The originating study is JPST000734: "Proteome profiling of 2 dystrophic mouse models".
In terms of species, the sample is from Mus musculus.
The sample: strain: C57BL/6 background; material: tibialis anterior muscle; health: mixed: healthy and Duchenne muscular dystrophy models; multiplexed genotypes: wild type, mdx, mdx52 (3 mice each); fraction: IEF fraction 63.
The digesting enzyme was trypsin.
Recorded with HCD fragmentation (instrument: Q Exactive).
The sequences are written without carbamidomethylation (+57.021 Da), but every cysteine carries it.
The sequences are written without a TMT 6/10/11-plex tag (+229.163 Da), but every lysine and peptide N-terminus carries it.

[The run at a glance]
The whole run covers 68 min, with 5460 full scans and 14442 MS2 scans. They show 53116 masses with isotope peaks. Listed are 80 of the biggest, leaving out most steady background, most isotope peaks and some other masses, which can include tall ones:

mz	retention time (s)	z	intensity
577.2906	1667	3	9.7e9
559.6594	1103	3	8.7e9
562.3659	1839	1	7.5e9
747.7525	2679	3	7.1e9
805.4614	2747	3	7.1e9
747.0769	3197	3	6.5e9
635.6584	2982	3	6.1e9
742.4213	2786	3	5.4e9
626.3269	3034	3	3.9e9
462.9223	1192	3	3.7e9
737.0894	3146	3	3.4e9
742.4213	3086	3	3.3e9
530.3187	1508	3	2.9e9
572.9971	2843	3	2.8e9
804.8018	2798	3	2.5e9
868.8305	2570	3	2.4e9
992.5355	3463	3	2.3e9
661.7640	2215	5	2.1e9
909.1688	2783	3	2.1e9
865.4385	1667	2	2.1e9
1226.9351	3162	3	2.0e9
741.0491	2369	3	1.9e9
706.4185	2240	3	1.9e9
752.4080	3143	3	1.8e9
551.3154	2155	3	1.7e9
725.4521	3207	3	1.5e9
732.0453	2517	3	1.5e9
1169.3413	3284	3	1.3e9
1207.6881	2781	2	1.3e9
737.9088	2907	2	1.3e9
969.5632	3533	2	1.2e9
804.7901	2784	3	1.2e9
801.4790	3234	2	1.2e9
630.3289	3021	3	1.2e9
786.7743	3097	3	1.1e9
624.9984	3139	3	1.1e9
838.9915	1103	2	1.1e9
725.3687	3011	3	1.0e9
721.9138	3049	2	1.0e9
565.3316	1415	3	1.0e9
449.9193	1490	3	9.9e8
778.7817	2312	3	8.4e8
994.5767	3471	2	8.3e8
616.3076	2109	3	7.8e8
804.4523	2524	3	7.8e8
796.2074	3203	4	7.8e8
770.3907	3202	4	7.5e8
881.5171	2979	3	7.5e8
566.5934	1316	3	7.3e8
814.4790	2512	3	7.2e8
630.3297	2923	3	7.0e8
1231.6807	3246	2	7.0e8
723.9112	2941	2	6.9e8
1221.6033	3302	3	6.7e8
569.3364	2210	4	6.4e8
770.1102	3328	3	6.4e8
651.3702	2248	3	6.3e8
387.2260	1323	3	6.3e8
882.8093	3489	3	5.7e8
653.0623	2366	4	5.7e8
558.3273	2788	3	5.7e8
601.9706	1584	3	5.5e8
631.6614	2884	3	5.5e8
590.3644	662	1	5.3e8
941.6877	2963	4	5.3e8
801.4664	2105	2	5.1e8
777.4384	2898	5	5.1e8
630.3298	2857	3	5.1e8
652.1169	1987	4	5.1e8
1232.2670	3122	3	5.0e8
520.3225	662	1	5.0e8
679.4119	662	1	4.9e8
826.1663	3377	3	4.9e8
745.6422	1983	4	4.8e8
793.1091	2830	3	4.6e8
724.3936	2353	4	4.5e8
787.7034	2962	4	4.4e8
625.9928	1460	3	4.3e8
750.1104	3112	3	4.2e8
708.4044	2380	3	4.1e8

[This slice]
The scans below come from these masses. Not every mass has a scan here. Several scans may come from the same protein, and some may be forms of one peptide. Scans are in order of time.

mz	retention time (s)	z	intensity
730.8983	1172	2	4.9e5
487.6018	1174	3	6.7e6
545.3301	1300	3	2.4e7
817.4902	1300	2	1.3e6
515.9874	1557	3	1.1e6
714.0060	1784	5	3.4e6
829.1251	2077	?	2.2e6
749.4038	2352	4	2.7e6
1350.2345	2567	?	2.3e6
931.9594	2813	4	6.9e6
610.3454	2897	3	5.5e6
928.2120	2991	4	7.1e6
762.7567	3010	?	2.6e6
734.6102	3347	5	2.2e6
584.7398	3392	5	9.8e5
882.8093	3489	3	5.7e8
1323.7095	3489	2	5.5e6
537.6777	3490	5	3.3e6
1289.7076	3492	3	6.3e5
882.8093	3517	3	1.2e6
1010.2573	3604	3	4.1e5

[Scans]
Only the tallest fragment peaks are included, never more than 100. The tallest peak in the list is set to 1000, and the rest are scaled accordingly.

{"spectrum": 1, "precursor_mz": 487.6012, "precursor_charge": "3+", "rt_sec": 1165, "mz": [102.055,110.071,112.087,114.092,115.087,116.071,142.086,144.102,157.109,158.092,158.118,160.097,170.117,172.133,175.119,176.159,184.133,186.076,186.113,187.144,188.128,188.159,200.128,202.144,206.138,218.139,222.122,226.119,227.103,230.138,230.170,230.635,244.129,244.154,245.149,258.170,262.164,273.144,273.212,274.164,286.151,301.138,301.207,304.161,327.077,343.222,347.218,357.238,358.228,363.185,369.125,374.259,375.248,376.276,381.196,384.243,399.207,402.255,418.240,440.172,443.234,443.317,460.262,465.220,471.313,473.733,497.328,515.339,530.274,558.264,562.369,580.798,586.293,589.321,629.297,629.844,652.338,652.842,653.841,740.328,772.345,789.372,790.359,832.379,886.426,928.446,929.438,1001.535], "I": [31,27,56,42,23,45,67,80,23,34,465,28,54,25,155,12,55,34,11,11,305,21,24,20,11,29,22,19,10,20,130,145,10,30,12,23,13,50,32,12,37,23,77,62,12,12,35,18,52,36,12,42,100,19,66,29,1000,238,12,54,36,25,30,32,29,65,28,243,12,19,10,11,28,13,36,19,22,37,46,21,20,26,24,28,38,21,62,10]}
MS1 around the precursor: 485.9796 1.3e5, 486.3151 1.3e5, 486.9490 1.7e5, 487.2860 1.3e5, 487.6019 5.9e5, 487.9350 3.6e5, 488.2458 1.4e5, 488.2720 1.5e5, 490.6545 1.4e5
Peaks accounted for: 175.12 y1; 304.16 y2; 460.26 y3; 230.64 y3(2+); 473.73 y7(2+); 530.27 y8(2+); 402.26 b2; 515.34 b3; 1001.54 b7; 157.11 y1-H2O; 158.09 y1-NH3; 286.15 y2-H2O; 443.23 y3-NH3; 222.12 y3-NH3(2+); 928.45 y7-H2O; 929.44 y7-NH3; 465.22 y7-NH3(2+); 384.24 b2-H2O; 497.33 b3-H2O; 374.26 a2; 102.06 imm E; 112.09 imm R-NH3; 230.17 intact tag
Candidate: TALEQ[Deamidated]VERER - very likely
From: Centrosome-associated protein CEP250 (Cep250, Q60952)

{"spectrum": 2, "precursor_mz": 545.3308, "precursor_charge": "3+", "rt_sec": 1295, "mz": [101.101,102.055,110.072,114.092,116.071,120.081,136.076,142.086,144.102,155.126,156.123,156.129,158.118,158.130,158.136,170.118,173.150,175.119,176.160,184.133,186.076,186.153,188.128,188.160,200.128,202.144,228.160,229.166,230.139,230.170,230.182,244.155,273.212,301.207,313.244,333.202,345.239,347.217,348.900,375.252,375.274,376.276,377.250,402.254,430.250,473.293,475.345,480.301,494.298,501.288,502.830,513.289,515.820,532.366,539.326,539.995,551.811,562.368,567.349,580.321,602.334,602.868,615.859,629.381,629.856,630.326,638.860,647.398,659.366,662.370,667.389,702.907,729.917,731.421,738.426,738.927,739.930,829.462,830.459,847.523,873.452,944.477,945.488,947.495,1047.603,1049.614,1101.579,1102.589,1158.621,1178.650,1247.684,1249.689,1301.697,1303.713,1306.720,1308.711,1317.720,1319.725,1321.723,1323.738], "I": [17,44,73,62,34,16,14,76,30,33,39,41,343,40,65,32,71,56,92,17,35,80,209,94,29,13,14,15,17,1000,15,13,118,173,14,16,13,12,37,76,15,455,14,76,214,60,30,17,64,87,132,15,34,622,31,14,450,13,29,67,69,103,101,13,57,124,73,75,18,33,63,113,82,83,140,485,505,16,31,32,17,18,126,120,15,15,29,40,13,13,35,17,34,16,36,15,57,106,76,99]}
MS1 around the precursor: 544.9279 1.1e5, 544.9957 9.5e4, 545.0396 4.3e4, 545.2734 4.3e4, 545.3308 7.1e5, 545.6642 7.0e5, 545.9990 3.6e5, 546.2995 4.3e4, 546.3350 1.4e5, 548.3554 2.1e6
Peaks accounted for: 376.28 y1; 475.35 y2; 532.37 y3; 647.40 y4; 502.83 y5(2+); 567.35 y6(2+); 602.87 y7(2+); 667.39 y8(2+); 301.21 b1; 430.25 b2; 501.29 b3; 630.33 b4; 494.30 b5(2+); 551.81 b6(2+); 580.32 b7(2+); 629.86 b8(2+); 629.38 y4-H2O; 273.21 a1; 402.25 a2; 473.29 a3; 602.33 a4; 539.33 precursor-H2O(3+); 102.06 imm E; 230.17 intact tag
Candidate: AEAEKDGVK - near certain
From: Ubiquitin-conjugating enzyme E2 R2 (Ube2r2, Q6ZWZ2)

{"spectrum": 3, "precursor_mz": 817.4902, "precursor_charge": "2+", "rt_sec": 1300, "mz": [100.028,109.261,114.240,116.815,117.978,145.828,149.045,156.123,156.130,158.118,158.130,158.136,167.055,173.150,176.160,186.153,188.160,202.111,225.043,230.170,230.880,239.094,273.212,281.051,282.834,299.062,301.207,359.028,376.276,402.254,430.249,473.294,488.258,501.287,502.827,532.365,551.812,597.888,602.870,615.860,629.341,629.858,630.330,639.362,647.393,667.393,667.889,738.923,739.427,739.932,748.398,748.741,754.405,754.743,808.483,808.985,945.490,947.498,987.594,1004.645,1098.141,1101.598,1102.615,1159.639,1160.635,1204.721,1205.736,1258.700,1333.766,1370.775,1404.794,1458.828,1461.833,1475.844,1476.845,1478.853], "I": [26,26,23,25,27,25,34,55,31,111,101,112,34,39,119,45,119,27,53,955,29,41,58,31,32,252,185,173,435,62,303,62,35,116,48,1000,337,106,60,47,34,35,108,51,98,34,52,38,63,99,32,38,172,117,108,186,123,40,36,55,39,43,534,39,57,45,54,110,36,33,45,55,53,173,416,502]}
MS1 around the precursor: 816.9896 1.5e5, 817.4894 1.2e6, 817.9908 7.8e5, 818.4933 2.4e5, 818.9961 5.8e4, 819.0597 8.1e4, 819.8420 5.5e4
Same neutral mass as scan 2, in a different charge state and at about the same time. Recurring here: scan 2's b6(2+), b8(2+), y1, y3, y4, y5(2+), y7(2+) and y8(2+).
Peaks accounted for: 376.28 y1; 532.37 y3; 647.39 y4; 1004.65 y5; 502.83 y5(2+); 1204.72 y7; 602.87 y7(2+); 1333.77 y8; 667.39 y8(2+); 301.21 b1; 430.25 b2; 501.29 b3; 630.33 b4; 987.59 b5; 1102.62 b6; 551.81 b6(2+); 1159.64 b7; 1258.70 b8; 629.86 b8(2+); 273.21 a1; 402.25 a2; 473.29 a3; 808.48 precursor-H2O(2+); 808.99 precursor-NH3(2+); 230.17 intact tag; 667.89 y8(2+) isotope
Candidate: AEAEKDGVK - near certain
From: Ubiquitin-conjugating enzyme E2 R2 (Ube2r2, Q6ZWZ2)

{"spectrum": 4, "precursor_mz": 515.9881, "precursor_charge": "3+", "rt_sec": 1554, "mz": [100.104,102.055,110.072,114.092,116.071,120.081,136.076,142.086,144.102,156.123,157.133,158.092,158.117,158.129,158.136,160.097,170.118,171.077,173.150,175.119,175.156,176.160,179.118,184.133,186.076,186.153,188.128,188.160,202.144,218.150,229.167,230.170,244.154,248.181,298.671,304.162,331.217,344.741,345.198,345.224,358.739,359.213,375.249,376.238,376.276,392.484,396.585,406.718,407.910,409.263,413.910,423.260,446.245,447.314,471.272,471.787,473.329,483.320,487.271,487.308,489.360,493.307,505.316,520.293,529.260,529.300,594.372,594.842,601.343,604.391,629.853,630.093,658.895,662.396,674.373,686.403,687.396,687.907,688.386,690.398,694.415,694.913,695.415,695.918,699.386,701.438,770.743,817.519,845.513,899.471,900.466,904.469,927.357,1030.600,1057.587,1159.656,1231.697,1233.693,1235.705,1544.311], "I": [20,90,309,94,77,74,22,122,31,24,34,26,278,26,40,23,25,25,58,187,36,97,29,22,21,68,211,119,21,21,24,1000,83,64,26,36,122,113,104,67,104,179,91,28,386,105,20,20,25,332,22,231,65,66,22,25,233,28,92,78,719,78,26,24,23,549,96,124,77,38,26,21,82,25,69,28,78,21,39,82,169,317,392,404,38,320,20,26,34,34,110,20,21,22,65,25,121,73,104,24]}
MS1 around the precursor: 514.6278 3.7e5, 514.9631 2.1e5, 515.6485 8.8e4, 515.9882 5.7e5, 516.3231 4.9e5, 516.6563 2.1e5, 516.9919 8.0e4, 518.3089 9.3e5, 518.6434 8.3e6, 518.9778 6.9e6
Peaks accounted for: 376.28 y1; 489.36 y2; 604.39 y3; 701.44 y4; 594.37 y6(2+); 396.59 y6(3+); 359.21 b1; 358.74 b2(2+); 845.51 b3; 423.26 b3(2+); 471.79 b4(2+); 1057.59 b5; 529.30 b5(2+); 520.29 b5-H2O(2+); 331.22 a1; 817.52 a3; 699.39 int KEPD; 102.06 imm E; 230.17 intact tag
Candidate: EKEPDLK - near certain
From: Calcineurin-binding protein cabin-1 (Cabin1, G3X8Q1)

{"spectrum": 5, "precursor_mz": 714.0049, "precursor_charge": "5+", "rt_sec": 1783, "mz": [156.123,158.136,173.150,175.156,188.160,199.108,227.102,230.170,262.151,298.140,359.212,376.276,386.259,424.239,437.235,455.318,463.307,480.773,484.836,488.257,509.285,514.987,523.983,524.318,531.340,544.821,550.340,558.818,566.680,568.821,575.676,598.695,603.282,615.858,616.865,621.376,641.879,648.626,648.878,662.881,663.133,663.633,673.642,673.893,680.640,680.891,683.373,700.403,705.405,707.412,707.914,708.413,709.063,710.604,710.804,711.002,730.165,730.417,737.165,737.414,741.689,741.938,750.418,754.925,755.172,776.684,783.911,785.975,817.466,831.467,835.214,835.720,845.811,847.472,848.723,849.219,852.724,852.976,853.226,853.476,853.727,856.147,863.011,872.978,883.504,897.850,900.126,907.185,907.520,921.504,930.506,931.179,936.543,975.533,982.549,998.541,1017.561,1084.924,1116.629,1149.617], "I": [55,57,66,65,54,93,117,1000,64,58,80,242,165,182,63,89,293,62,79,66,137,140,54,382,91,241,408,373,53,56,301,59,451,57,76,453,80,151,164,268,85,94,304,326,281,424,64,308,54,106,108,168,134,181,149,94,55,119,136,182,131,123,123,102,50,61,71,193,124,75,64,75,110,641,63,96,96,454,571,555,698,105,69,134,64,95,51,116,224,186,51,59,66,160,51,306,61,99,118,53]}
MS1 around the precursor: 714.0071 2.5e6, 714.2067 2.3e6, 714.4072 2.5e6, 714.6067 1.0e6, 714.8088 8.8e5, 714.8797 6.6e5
Peaks accounted for: 376.28 y1; 463.31 y2; 550.34 y3; 621.38 y4; 750.42 y5; 847.47 y6; 424.24 y6(2+); 975.53 y8; 872.98 y13(2+); 921.50 y14(2+); 998.54 y16(2+); 817.47 y18(3+); 359.21 b1; 488.26 b2; 603.28 b3; 480.77 b4(2+); 1017.56 b5; 509.29 b5(2+); 1116.63 b6; 558.82 b6(2+); 785.98 b8(2+); 524.32 b8(3+); 863.01 b10(2+); 575.68 b10(3+); 883.50 b17(3+); 907.19 b18(3+); 982.55 b20(3+); 710.60 precursor-NH3(5+); 298.14 int APE; 230.17 intact tag; 710.80 precursor-NH3(5+) isotope; 711.00 precursor-NH3(5+) 2nd isotope; 907.52 b18(3+) isotope
Candidate: EEDKGVPKPGPPGKEEGAPEASSK - near certain
From: Unconventional myosin-XVIIIa (Myo18a, A0A4Y5WWJ7)

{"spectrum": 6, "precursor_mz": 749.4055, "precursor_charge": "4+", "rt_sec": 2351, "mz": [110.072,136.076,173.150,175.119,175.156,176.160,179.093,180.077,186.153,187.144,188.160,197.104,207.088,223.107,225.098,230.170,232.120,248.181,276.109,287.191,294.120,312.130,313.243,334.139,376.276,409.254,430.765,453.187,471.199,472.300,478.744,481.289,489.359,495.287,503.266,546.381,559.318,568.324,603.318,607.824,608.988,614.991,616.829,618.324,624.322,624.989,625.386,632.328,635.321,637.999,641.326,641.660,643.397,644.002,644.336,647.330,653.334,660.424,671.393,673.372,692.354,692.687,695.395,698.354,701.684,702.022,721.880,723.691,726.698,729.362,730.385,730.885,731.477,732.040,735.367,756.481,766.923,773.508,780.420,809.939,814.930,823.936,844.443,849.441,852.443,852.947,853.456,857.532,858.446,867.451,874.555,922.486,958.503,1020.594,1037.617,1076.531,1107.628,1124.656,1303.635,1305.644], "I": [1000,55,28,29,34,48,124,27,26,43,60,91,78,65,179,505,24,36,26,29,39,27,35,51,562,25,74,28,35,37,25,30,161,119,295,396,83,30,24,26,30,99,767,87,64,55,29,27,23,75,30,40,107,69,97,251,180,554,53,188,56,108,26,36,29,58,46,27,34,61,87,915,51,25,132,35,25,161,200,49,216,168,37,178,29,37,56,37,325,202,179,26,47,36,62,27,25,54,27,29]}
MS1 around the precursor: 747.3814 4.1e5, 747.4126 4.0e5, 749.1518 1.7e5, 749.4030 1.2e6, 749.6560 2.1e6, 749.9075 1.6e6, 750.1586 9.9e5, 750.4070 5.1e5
Peaks accounted for: 376.28 y1; 489.36 y2; 546.38 y3; 660.42 y4; 773.51 y5; 874.56 y6; 1037.62 y7; 1124.66 y8; 287.19 b1; 503.27 b3; 430.77 b4(2+); 495.29 b5(2+); 559.32 b6(2+); 616.83 b7(2+); 673.37 b8(2+); 730.89 b9(2+); 780.42 b10(2+); 823.94 b11(2+); 867.45 b12(2+); 624.32 b13(3+); 653.33 b14(3+); 643.40 y4-NH3; 756.48 y5-NH3; 857.53 y6-NH3; 1020.59 y7-NH3; 1107.63 y8-NH3; 607.82 b7-H2O(2+); 721.88 b9-H2O(2+); 814.93 b11-H2O(2+); 858.45 b12-H2O(2+); 197.10 int SH-CO; 207.09 int SH-H2O; 225.10 int SH; 294.12 int SSH-H2O; 312.13 int SSH; 110.07 imm H; 136.08 imm Y; 230.17 intact tag
Candidate: GTDKEQDIDVSSHSYTINGLK - near certain
From: Neogenin (Neo1, P97798)

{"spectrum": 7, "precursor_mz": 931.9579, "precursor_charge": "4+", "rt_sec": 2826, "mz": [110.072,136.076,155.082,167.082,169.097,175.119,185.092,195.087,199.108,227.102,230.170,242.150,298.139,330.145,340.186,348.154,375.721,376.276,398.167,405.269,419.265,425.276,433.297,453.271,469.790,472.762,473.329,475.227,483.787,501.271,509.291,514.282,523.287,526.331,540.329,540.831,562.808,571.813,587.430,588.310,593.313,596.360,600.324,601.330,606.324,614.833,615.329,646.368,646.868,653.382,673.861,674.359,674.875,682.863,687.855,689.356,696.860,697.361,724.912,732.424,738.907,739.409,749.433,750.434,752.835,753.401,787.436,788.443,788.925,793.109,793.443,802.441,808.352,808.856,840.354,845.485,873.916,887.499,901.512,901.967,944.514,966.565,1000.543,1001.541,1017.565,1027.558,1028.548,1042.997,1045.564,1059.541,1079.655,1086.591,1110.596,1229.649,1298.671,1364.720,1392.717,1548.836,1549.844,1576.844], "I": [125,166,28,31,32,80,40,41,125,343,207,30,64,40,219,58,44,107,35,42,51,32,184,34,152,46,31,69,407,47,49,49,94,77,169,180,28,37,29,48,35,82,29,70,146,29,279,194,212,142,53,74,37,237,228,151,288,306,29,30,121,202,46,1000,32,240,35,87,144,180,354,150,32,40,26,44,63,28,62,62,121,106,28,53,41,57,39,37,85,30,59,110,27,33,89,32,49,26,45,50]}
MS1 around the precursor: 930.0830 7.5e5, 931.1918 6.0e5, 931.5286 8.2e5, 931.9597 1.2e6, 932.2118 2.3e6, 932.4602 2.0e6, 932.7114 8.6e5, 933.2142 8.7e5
Peaks accounted for: 376.28 y1; 433.30 y2; 596.36 y3; 653.38 y4; 750.43 y5; 375.72 y5(2+); 1059.54 y8; 887.50 b5; 944.51 b6; 472.76 b6(2+); 1045.56 b7; 523.29 b7(2+); 571.81 b8(2+); 1229.65 b9; 615.33 b9(2+); 1392.72 b10; 696.86 b10(2+); 753.40 b11(2+); 1576.84 b12; 788.93 b12(2+); 901.97 b14(2+); 840.35 y13-NH3(2+); 1027.56 b7-H2O; 1028.55 b7-NH3; 514.28 b7-H2O(2+); 562.81 b8-H2O(2+); 606.32 b9-H2O(2+); 687.86 b10-H2O(2+); 1017.57 a7; 1364.72 a10; 1548.84 a12; 298.14 int APE; 330.15 int PSY-H2O; 340.19 int PEI; 348.15 int PSY; 453.27 int PEII; 110.07 imm H; 136.08 imm Y; 230.17 intact tag; 697.36 b10(2+) isotope; 1549.84 a12 isotope
Candidate: LREVCGTPSYLAPEIIQCSM[Oxidation]DDGHPGYGK - near certain
From: Phosphorylase b kinase gamma catalytic chain, skeletal muscle/heart isoform (Phkg1, P07934)

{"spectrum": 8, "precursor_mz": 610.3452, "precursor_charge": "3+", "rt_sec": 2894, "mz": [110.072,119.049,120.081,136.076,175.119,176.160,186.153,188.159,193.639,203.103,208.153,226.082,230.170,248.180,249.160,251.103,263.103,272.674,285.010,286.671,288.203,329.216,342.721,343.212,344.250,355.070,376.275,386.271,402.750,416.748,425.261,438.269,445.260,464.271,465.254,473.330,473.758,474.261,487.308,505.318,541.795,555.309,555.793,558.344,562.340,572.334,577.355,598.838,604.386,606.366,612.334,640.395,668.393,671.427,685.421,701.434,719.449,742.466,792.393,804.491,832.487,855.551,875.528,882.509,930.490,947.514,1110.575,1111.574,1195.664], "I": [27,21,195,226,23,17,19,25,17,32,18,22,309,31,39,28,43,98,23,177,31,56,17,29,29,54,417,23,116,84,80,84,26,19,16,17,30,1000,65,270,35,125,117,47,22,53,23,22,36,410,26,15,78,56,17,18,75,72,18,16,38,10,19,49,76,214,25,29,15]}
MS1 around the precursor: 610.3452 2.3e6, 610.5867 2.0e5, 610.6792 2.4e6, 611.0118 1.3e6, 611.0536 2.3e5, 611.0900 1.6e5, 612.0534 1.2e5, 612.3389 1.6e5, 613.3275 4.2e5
Peaks accounted for: 376.28 y1; 505.32 y2; 606.37 y3; 719.45 y4; 882.51 y5; 386.27 b1; 193.64 b1(2+); 572.33 b3; 286.67 b3(2+); 685.42 b4; 343.21 b4(2+); 832.49 b5; 416.75 b5(2+); 947.51 b6; 474.26 b6(2+); 1110.58 b7; 555.79 b7(2+); 612.33 b8(2+); 487.31 y2-H2O; 701.43 y4-H2O; 555.31 b3-NH3; 668.39 b4-NH3; 930.49 b6-NH3; 465.25 b6-H2O(2+); 804.49 a5; 263.10 int FD; 120.08 imm F; 136.08 imm Y; 230.17 intact tag; 1111.57 b7 isotope
Candidate: RGELFDYLTEK - near certain
From: Phosphorylase b kinase gamma catalytic chain, skeletal muscle/heart isoform (Phkg1, P07934)
Probable second peptide in the scan: QSILAIQNEVEK [z=3] - 445.26 b2; 558.34 b3; 604.39 y3; 671.43 b4; 742.47 b5; 855.55 b6

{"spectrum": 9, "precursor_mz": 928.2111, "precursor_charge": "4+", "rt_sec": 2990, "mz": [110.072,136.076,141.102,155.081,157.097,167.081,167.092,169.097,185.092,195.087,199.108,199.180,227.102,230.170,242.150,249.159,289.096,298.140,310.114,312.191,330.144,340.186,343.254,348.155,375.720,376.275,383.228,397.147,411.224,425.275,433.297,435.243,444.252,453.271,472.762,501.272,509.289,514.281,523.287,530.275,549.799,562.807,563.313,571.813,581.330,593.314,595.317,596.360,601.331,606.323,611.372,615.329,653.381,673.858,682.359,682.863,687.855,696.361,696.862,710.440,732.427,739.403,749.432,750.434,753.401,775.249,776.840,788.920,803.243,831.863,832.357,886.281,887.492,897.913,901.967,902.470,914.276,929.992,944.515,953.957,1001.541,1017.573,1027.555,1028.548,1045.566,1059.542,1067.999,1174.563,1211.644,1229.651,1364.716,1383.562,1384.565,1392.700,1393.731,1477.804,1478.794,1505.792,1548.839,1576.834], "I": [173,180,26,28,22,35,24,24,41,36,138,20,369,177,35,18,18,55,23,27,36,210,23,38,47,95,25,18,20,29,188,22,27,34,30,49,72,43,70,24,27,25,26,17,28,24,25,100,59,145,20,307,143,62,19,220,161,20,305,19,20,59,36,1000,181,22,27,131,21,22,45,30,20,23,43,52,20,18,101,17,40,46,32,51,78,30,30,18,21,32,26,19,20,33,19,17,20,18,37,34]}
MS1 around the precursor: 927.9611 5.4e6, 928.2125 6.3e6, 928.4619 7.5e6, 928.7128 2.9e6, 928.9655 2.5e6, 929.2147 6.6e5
Peaks accounted for: 376.28 y1; 433.30 y2; 596.36 y3; 653.38 y4; 750.43 y5; 375.72 y5(2+); 1059.54 y8; 530.28 y8(2+); 1174.56 y9; 776.84 y12(2+); 953.96 y15(2+); 343.25 b1; 887.49 b5; 444.25 b5(2+); 944.52 b6; 472.76 b6(2+); 1045.57 b7; 523.29 b7(2+); 571.81 b8(2+); 1229.65 b9; 615.33 b9(2+); 696.86 b10(2+); 1505.79 b11; 753.40 b11(2+); 1576.83 b12; 788.92 b12(2+); 901.97 b14(2+); 831.86 y13-H2O(2+); 832.36 y13-NH3(2+); 611.37 b3-NH3; 710.44 b4-NH3; 435.24 b5-H2O(2+); 1027.56 b7-H2O; 514.28 b7-H2O(2+); 562.81 b8-H2O(2+); 1211.64 b9-H2O; 606.32 b9-H2O(2+); 687.86 b10-H2O(2+); 1017.57 a7; 1477.80 a11; 1548.84 a12; 141.10 int AP-CO; 155.08 int PG; 157.10 int PS-CO; 167.08 int PS-H2O; 167.09 int GH-CO; 169.10 int AP; 185.09 int PS; 195.09 int GH; 199.11 int TP; 227.10 int PE; 242.15 int IQ; 289.10 int QC; 298.14 int APE; 310.11 int DGH; 330.14 int PSY-H2O; 340.19 int PEI; 348.16 int PSY; 411.22 int LAPE; 453.27 int PEII; 581.33 int PEIIQ; 110.07 imm H; 136.08 imm Y; 230.17 intact tag; 563.31 b8-H2O(2+) isotope; 902.47 b14(2+) isotope
Candidate: LREVCGTPSYLAPEIIQCSMDDGHPGYGK at M+1 - near certain
From: Phosphorylase b kinase gamma catalytic chain, skeletal muscle/heart isoform (Phkg1, P07934)

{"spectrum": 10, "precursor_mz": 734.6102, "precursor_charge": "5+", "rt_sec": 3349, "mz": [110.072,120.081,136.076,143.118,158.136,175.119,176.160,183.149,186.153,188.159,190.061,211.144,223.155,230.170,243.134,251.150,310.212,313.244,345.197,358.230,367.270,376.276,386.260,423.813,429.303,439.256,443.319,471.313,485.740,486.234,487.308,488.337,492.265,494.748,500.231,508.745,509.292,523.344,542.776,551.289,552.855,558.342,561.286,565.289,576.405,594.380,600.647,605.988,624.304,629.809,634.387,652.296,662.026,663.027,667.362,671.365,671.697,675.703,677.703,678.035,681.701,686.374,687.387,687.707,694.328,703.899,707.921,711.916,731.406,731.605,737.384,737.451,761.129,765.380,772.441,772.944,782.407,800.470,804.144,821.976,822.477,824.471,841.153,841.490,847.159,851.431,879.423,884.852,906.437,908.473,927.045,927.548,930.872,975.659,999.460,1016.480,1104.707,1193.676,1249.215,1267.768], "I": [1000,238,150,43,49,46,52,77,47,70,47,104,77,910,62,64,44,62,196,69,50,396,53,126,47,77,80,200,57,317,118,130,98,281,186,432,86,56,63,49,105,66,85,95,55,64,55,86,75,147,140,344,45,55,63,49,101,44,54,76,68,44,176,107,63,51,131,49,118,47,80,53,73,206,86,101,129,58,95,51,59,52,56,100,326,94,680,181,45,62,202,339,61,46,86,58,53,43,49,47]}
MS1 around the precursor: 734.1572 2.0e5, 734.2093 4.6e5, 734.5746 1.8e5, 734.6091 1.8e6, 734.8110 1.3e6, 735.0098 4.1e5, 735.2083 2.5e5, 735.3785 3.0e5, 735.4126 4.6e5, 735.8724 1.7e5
Peaks accounted for: 376.28 y1; 367.27 y2(2+); 423.81 y3(2+); 975.66 y4; 488.34 y4(2+); 1104.71 y5; 552.86 y5(2+); 1267.77 y6; 634.39 y6(2+); 707.92 y7(2+); 772.44 y8(2+); 821.98 y9(2+); 927.05 y11(2+); 737.45 y12(3+); 761.13 y13(3+); 804.14 y14(3+); 847.16 y15(3+); 884.85 y16(3+); 345.20 b1; 492.27 b2; 652.30 b3; 765.38 b4; 879.42 b5; 1016.48 b6; 508.75 b6(2+); 565.29 b7(2+); 629.81 b8(2+); 694.33 b9(2+); 908.47 b11(2+); 605.99 b11(3+); 999.46 b6-NH3; 500.23 b6-NH3(2+); 624.30 a3; 737.38 a4; 851.43 a5; 183.15 int PL-CO; 211.14 int PL; 223.16 int HL-CO; 243.13 int LE; 251.15 int HL; 310.21 int PLV; 429.30 int AK; 439.26 int PLVE; 558.34 int EAK; 687.39 int EEAK; 110.07 imm H; 120.08 imm F; 136.08 imm Y; 230.17 intact tag; 772.94 y8(2+) isotope; 822.48 y9(2+) isotope; 927.55 y11(2+) isotope
Candidate: DFCLNHLEEAKPLVEFYEEIKK at M+1 - near certain
From: Beta-adrenergic receptor kinase 1 (Grk2, Q99MK8)

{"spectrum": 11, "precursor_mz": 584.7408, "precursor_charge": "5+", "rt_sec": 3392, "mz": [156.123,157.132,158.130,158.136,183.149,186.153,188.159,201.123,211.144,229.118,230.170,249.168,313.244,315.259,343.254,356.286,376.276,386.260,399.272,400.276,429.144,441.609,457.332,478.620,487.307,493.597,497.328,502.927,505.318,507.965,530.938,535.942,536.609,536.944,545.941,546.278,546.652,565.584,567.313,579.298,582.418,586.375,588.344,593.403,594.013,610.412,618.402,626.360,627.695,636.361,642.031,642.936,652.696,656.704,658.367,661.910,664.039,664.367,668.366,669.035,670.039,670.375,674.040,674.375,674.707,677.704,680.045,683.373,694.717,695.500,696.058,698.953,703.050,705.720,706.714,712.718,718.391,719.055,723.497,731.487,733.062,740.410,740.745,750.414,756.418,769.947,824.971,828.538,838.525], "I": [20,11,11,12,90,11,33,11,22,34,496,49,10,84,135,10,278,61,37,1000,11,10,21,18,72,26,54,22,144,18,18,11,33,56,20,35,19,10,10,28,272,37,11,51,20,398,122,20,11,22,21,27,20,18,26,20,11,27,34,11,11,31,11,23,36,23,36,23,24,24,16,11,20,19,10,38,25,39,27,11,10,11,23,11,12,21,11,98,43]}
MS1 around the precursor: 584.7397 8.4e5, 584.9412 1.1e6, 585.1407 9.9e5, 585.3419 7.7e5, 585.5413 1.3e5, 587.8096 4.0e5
Peaks accounted for: 376.28 y1; 505.32 y2; 618.40 y3; 731.49 y4; 828.54 y5; 593.40 y6(2+); 642.94 y7(2+); 769.95 y9(2+); 594.01 y11(3+); 627.70 y12(3+); 733.06 y15(3+); 343.25 b1; 400.28 b2; 497.33 b3; 610.41 b4; 723.50 b5; 838.53 b6; 487.31 y2-H2O; 824.97 y10-H2O(2+); 315.26 a1; 582.42 a4; 695.50 a5; 183.15 int PI-CO; 201.12 int LD-CO; 211.14 int PI; 229.12 int LD; 457.33 int VK; 230.17 intact tag
Candidate: IGPILDNSTLQSEVKPILEK and a potassium ion in place of a proton (+37.956 Da), position not fixed by the fragments - very likely
From: Serine/threonine-protein phosphatase 2A 65 kDa regulatory subunit A alpha isoform (Ppp2r1a, Q76MZ3)

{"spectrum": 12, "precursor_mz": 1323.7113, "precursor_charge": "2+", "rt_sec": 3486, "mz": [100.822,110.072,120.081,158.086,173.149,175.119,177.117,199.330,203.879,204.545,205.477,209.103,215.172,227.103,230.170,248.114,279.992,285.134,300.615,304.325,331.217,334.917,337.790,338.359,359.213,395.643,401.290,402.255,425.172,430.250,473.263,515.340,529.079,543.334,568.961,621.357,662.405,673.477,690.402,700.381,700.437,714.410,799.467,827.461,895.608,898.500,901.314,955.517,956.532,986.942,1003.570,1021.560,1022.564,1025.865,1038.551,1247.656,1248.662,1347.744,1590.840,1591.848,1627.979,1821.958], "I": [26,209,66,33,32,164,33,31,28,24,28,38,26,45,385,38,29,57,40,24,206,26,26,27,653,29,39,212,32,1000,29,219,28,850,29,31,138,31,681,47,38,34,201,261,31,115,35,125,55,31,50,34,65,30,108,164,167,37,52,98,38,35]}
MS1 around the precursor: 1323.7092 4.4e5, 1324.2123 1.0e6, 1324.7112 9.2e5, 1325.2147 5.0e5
Peaks accounted for: 175.12 y1; 401.29 y3; 700.44 y6; 1021.56 y9; 1247.66 y11; 1590.84 y14; 359.21 b1; 430.25 b2; 543.33 b3; 690.40 b4; 827.46 b5; 898.50 b6; 955.52 b7; 700.38 b11(2+); 1038.55 b8-H2O; 331.22 a1; 402.26 a2; 515.34 a3; 662.41 a4; 799.47 a5; 209.10 int HA; 227.10 int PE; 285.13 int FH; 110.07 imm H; 120.08 imm F; 230.17 intact tag; 1248.66 y11 isotope; 1591.85 y14 isotope
Candidate: EAIFHAGTPFVPESFSGLELLR - near certain
From: Myozenin-3 (Myoz3, Q8R4E4)

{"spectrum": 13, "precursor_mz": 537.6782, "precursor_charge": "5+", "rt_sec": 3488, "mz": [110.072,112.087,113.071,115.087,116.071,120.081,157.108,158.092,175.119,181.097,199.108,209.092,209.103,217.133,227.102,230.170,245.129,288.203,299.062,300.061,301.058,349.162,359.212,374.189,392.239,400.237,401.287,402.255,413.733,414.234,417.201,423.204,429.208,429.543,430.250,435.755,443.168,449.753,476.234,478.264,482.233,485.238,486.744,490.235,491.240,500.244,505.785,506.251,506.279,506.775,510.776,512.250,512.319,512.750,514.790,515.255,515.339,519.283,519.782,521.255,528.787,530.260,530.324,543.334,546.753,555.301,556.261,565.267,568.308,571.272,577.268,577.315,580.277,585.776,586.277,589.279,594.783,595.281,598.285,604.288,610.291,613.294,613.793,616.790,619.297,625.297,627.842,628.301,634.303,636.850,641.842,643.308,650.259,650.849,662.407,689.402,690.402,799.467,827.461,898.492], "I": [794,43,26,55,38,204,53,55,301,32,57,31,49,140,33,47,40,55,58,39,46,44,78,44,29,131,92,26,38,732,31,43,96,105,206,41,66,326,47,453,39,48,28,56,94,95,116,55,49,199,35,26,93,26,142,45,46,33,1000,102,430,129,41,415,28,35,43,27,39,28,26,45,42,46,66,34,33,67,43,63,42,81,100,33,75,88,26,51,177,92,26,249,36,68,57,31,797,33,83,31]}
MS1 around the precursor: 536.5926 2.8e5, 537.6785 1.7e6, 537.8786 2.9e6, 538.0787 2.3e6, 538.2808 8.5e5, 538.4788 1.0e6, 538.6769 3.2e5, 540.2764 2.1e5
Relative to scan 12, this peptide measures about 37.95 Da heavier. Shared peaks include scan 12's b1, b2, b3, b4, b5, b6, y1 and y3.
Peaks accounted for: 175.12 y1; 288.20 y2; 401.29 y3; 486.74 y8(2+); 530.26 y9(2+); 594.78 y10(2+); 643.31 y11(2+); 359.21 b1; 430.25 b2; 543.33 b3; 690.40 b4; 827.46 b5; 414.23 b5(2+); 898.49 b6; 449.75 b6(2+); 478.26 b7(2+); 528.79 b8(2+); 577.32 b9(2+); 650.85 b10(2+); 157.11 y1-H2O; 158.09 y1-NH3; 521.26 y9-H2O(2+); 585.78 y10-H2O(2+); 634.30 y11-H2O(2+); 519.78 b8-H2O(2+); 568.31 b9-H2O(2+); 641.84 b10-H2O(2+); 402.26 a2; 515.34 a3; 662.41 a4; 799.47 a5; 181.10 int TP-H2O; 199.11 int TP; 209.09 int PE-H2O; 209.10 int HA; 217.13 int PF-CO; 227.10 int PE; 245.13 int PF; 110.07 imm H; 112.09 imm R-NH3; 120.08 imm F; 230.17 intact tag; 586.28 y10-H2O(2+) isotope
Candidate: EAIFHAGTPFVPESFSGLELLR with a calcium ion in place of two protons (+37.947 Da) (unlocalised) - very likely
From: Myozenin-3 (Myoz3, Q8R4E4)

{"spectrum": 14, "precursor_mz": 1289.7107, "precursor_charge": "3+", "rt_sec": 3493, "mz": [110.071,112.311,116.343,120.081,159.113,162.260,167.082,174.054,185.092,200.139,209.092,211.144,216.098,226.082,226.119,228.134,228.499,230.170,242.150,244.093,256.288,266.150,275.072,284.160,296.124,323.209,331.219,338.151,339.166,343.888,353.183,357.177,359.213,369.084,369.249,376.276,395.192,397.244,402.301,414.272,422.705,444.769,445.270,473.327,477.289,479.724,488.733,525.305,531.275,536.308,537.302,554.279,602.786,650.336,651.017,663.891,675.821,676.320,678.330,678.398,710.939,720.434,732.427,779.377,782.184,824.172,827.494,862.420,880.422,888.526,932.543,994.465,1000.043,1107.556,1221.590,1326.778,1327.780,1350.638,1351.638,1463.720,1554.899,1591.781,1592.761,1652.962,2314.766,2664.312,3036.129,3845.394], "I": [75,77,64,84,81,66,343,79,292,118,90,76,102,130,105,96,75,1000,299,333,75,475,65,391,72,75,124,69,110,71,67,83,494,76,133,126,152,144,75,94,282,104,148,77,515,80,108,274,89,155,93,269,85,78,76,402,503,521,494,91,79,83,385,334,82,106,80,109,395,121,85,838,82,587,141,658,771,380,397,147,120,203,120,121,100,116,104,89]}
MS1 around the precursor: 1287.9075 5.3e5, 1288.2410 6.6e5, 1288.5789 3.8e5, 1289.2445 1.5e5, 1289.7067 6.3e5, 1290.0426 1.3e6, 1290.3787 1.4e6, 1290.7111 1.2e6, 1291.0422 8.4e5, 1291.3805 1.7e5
Peaks accounted for: 376.28 y1; 536.31 y2; 732.43 y4; 888.53 y5; 444.77 y5(2+); 1326.78 y9; 663.89 y9(2+); 720.43 y10(2+); 1652.96 y12; 359.21 b1; 678.33 b3; 779.38 b4; 880.42 b5; 994.47 b6; 1107.56 b7; 1221.59 b8; 1350.64 b9; 1463.72 b10; 1591.78 b11; 862.42 b5-H2O; 331.22 a1; 650.34 a3; 266.15 int PSV-H2O; 284.16 int PSV; 339.17 int INE-H2O; 357.18 int INE; 397.24 int PSVL; 525.31 int PSVLQ; 230.17 intact tag; 1327.78 y9 isotope; 1351.64 b9 isotope
Candidate: ETW[Dioxidation]TTNINEIQPSVLQVVNLPIVERPVCK - very likely
From: Prothrombin (F2, P19221)

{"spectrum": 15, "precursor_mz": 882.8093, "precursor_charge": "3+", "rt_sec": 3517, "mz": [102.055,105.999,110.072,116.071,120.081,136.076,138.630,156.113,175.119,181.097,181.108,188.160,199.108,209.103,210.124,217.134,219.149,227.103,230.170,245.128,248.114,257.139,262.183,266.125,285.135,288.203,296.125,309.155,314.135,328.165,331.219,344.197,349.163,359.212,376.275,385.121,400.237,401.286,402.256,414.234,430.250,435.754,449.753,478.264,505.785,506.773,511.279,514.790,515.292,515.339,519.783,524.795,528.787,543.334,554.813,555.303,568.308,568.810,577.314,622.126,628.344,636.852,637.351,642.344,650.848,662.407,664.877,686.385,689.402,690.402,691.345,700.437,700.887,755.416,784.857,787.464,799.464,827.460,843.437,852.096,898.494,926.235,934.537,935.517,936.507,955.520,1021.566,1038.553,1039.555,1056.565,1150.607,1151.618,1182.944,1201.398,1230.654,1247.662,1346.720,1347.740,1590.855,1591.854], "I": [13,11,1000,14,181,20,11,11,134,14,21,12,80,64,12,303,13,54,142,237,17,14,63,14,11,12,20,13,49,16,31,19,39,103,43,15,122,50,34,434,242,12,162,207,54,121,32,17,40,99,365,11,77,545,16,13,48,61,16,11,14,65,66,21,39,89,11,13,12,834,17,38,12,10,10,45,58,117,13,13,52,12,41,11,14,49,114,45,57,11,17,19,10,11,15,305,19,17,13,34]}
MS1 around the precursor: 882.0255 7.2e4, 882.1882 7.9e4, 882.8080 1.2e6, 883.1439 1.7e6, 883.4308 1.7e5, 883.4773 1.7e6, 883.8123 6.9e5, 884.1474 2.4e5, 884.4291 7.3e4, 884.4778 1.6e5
Same neutral mass as scan 12, in a different charge state. Recurring here: that scan's b6, b7, y1, y3, y6, y9, y11 and y14.
Peaks accounted for: 175.12 y1; 288.20 y2; 401.29 y3; 700.44 y6; 787.46 y7; 934.54 y8; 1021.57 y9; 1150.61 y10; 1247.66 y11; 1346.72 y12; 1590.86 y14; 359.21 b1; 430.25 b2; 543.33 b3; 690.40 b4; 827.46 b5; 414.23 b5(2+); 898.49 b6; 449.75 b6(2+); 955.52 b7; 478.26 b7(2+); 1056.57 b8; 528.79 b8(2+); 577.31 b9(2+); 650.85 b10(2+); 1038.55 b8-H2O; 519.78 b8-H2O(2+); 568.31 b9-H2O(2+); 331.22 a1; 402.26 a2; 515.34 a3; 662.41 a4; 799.46 a5; 181.10 int TP-H2O; 181.11 int HA-CO; 199.11 int TP; 209.10 int HA; 217.13 int PF-CO; 227.10 int PE; 245.13 int PF; 257.14 int FH-CO; 266.13 int HAG; 285.14 int FH; 296.13 int PES-H2O; 314.14 int PES; 344.20 int PFV; 102.06 imm E; 110.07 imm H; 120.08 imm F; 230.17 intact tag; 568.81 b9-H2O(2+) isotope; 1039.56 b8-H2O isotope; 1151.62 y10 isotope
Candidate: EAIFHAGTPFVPESFSGLELLR - near certain
From: Myozenin-3 (Myoz3, Q8R4E4)

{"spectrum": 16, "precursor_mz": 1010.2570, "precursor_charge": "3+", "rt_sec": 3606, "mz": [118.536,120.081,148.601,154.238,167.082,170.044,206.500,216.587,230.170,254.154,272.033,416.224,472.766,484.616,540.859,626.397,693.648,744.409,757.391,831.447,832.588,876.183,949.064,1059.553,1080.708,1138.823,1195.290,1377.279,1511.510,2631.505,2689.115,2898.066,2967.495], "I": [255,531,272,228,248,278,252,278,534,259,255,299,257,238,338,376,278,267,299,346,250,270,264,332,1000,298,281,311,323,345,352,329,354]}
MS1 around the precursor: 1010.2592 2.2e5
Peaks accounted for: 626.40 y5; 1080.71 y7; 540.86 y7(2+); 744.41 b5; 831.45 b6; 1059.55 b8; 120.08 imm F; 230.17 intact tag
Candidate: GLTENSLDSLVFESLIPKPILQR at M+1 - toss-up
From: Neuron navigator 2 (Nav2, V9GXT3), if the peptide is right

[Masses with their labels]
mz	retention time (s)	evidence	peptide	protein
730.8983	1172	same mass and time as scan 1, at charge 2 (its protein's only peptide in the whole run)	TALEQ[Deamidated]VERER	Cep250 (rests on one peptide)
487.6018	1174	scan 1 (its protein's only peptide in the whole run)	TALEQ[Deamidated]VERER	Cep250 (rests on one peptide)
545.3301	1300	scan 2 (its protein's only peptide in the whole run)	AEAEKDGVK	Ube2r2 (rests on one peptide)
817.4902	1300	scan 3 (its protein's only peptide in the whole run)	AEAEKDGVK	Ube2r2 (rests on one peptide)
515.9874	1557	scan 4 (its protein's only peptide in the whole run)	EKEPDLK	Cabin1 (rests on one peptide)
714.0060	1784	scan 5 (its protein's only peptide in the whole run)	EEDKGVPKPGPPGKEEGAPEASSK	Myo18a (rests on one peptide)
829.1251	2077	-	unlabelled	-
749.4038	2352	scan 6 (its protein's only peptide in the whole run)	GTDKEQDIDVSSHSYTINGLK	Neo1 (rests on one peptide)
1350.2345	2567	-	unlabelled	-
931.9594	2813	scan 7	LREVCGTPSYLAPEIIQCSM[Oxidation]DDGHPGYGK	Phkg1
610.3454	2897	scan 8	RGELFDYLTEK	Phkg1
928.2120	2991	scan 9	LREVCGTPSYLAPEIIQCSMDDGHPGYGK at M+1	Phkg1
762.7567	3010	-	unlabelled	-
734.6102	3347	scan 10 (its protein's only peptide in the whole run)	DFCLNHLEEAKPLVEFYEEIKK at M+1	Grk2 (rests on one peptide)
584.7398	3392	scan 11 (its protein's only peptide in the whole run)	IGPILDNSTLQSEVKPILEK plus a potassium ion in place of a proton (+37.956 Da), site not determined	Ppp2r1a (rests on one peptide)
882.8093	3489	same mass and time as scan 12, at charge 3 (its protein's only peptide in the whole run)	EAIFHAGTPFVPESFSGLELLR	Myoz3 (rests on one peptide)
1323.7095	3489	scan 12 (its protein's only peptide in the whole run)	EAIFHAGTPFVPESFSGLELLR	Myoz3 (rests on one peptide)
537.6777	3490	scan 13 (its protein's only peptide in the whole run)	EAIFHAGTPFVPESFSGLELLR plus a calcium ion in place of two protons (+37.947 Da), site not determined	Myoz3 (rests on one peptide)
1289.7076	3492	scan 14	ETW[Dioxidation]TTNINEIQPSVLQVVNLPIVERPVCK	F2
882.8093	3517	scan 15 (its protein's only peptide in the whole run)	EAIFHAGTPFVPESFSGLELLR	Myoz3 (rests on one peptide)
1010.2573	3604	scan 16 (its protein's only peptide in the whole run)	GLTENSLDSLVFESLIPKPILQR at M+1 (uncertain)	Nav2, if the peptide is right (rests on one peptide)

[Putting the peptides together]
- Scans 7, 8 and 9: 2 peptides of Phosphorylase b kinase gamma catalytic chain, skeletal muscle/heart isoform (Phkg1, P07934). These scans cover residues 109-119 and 181-209 of its 388 residues.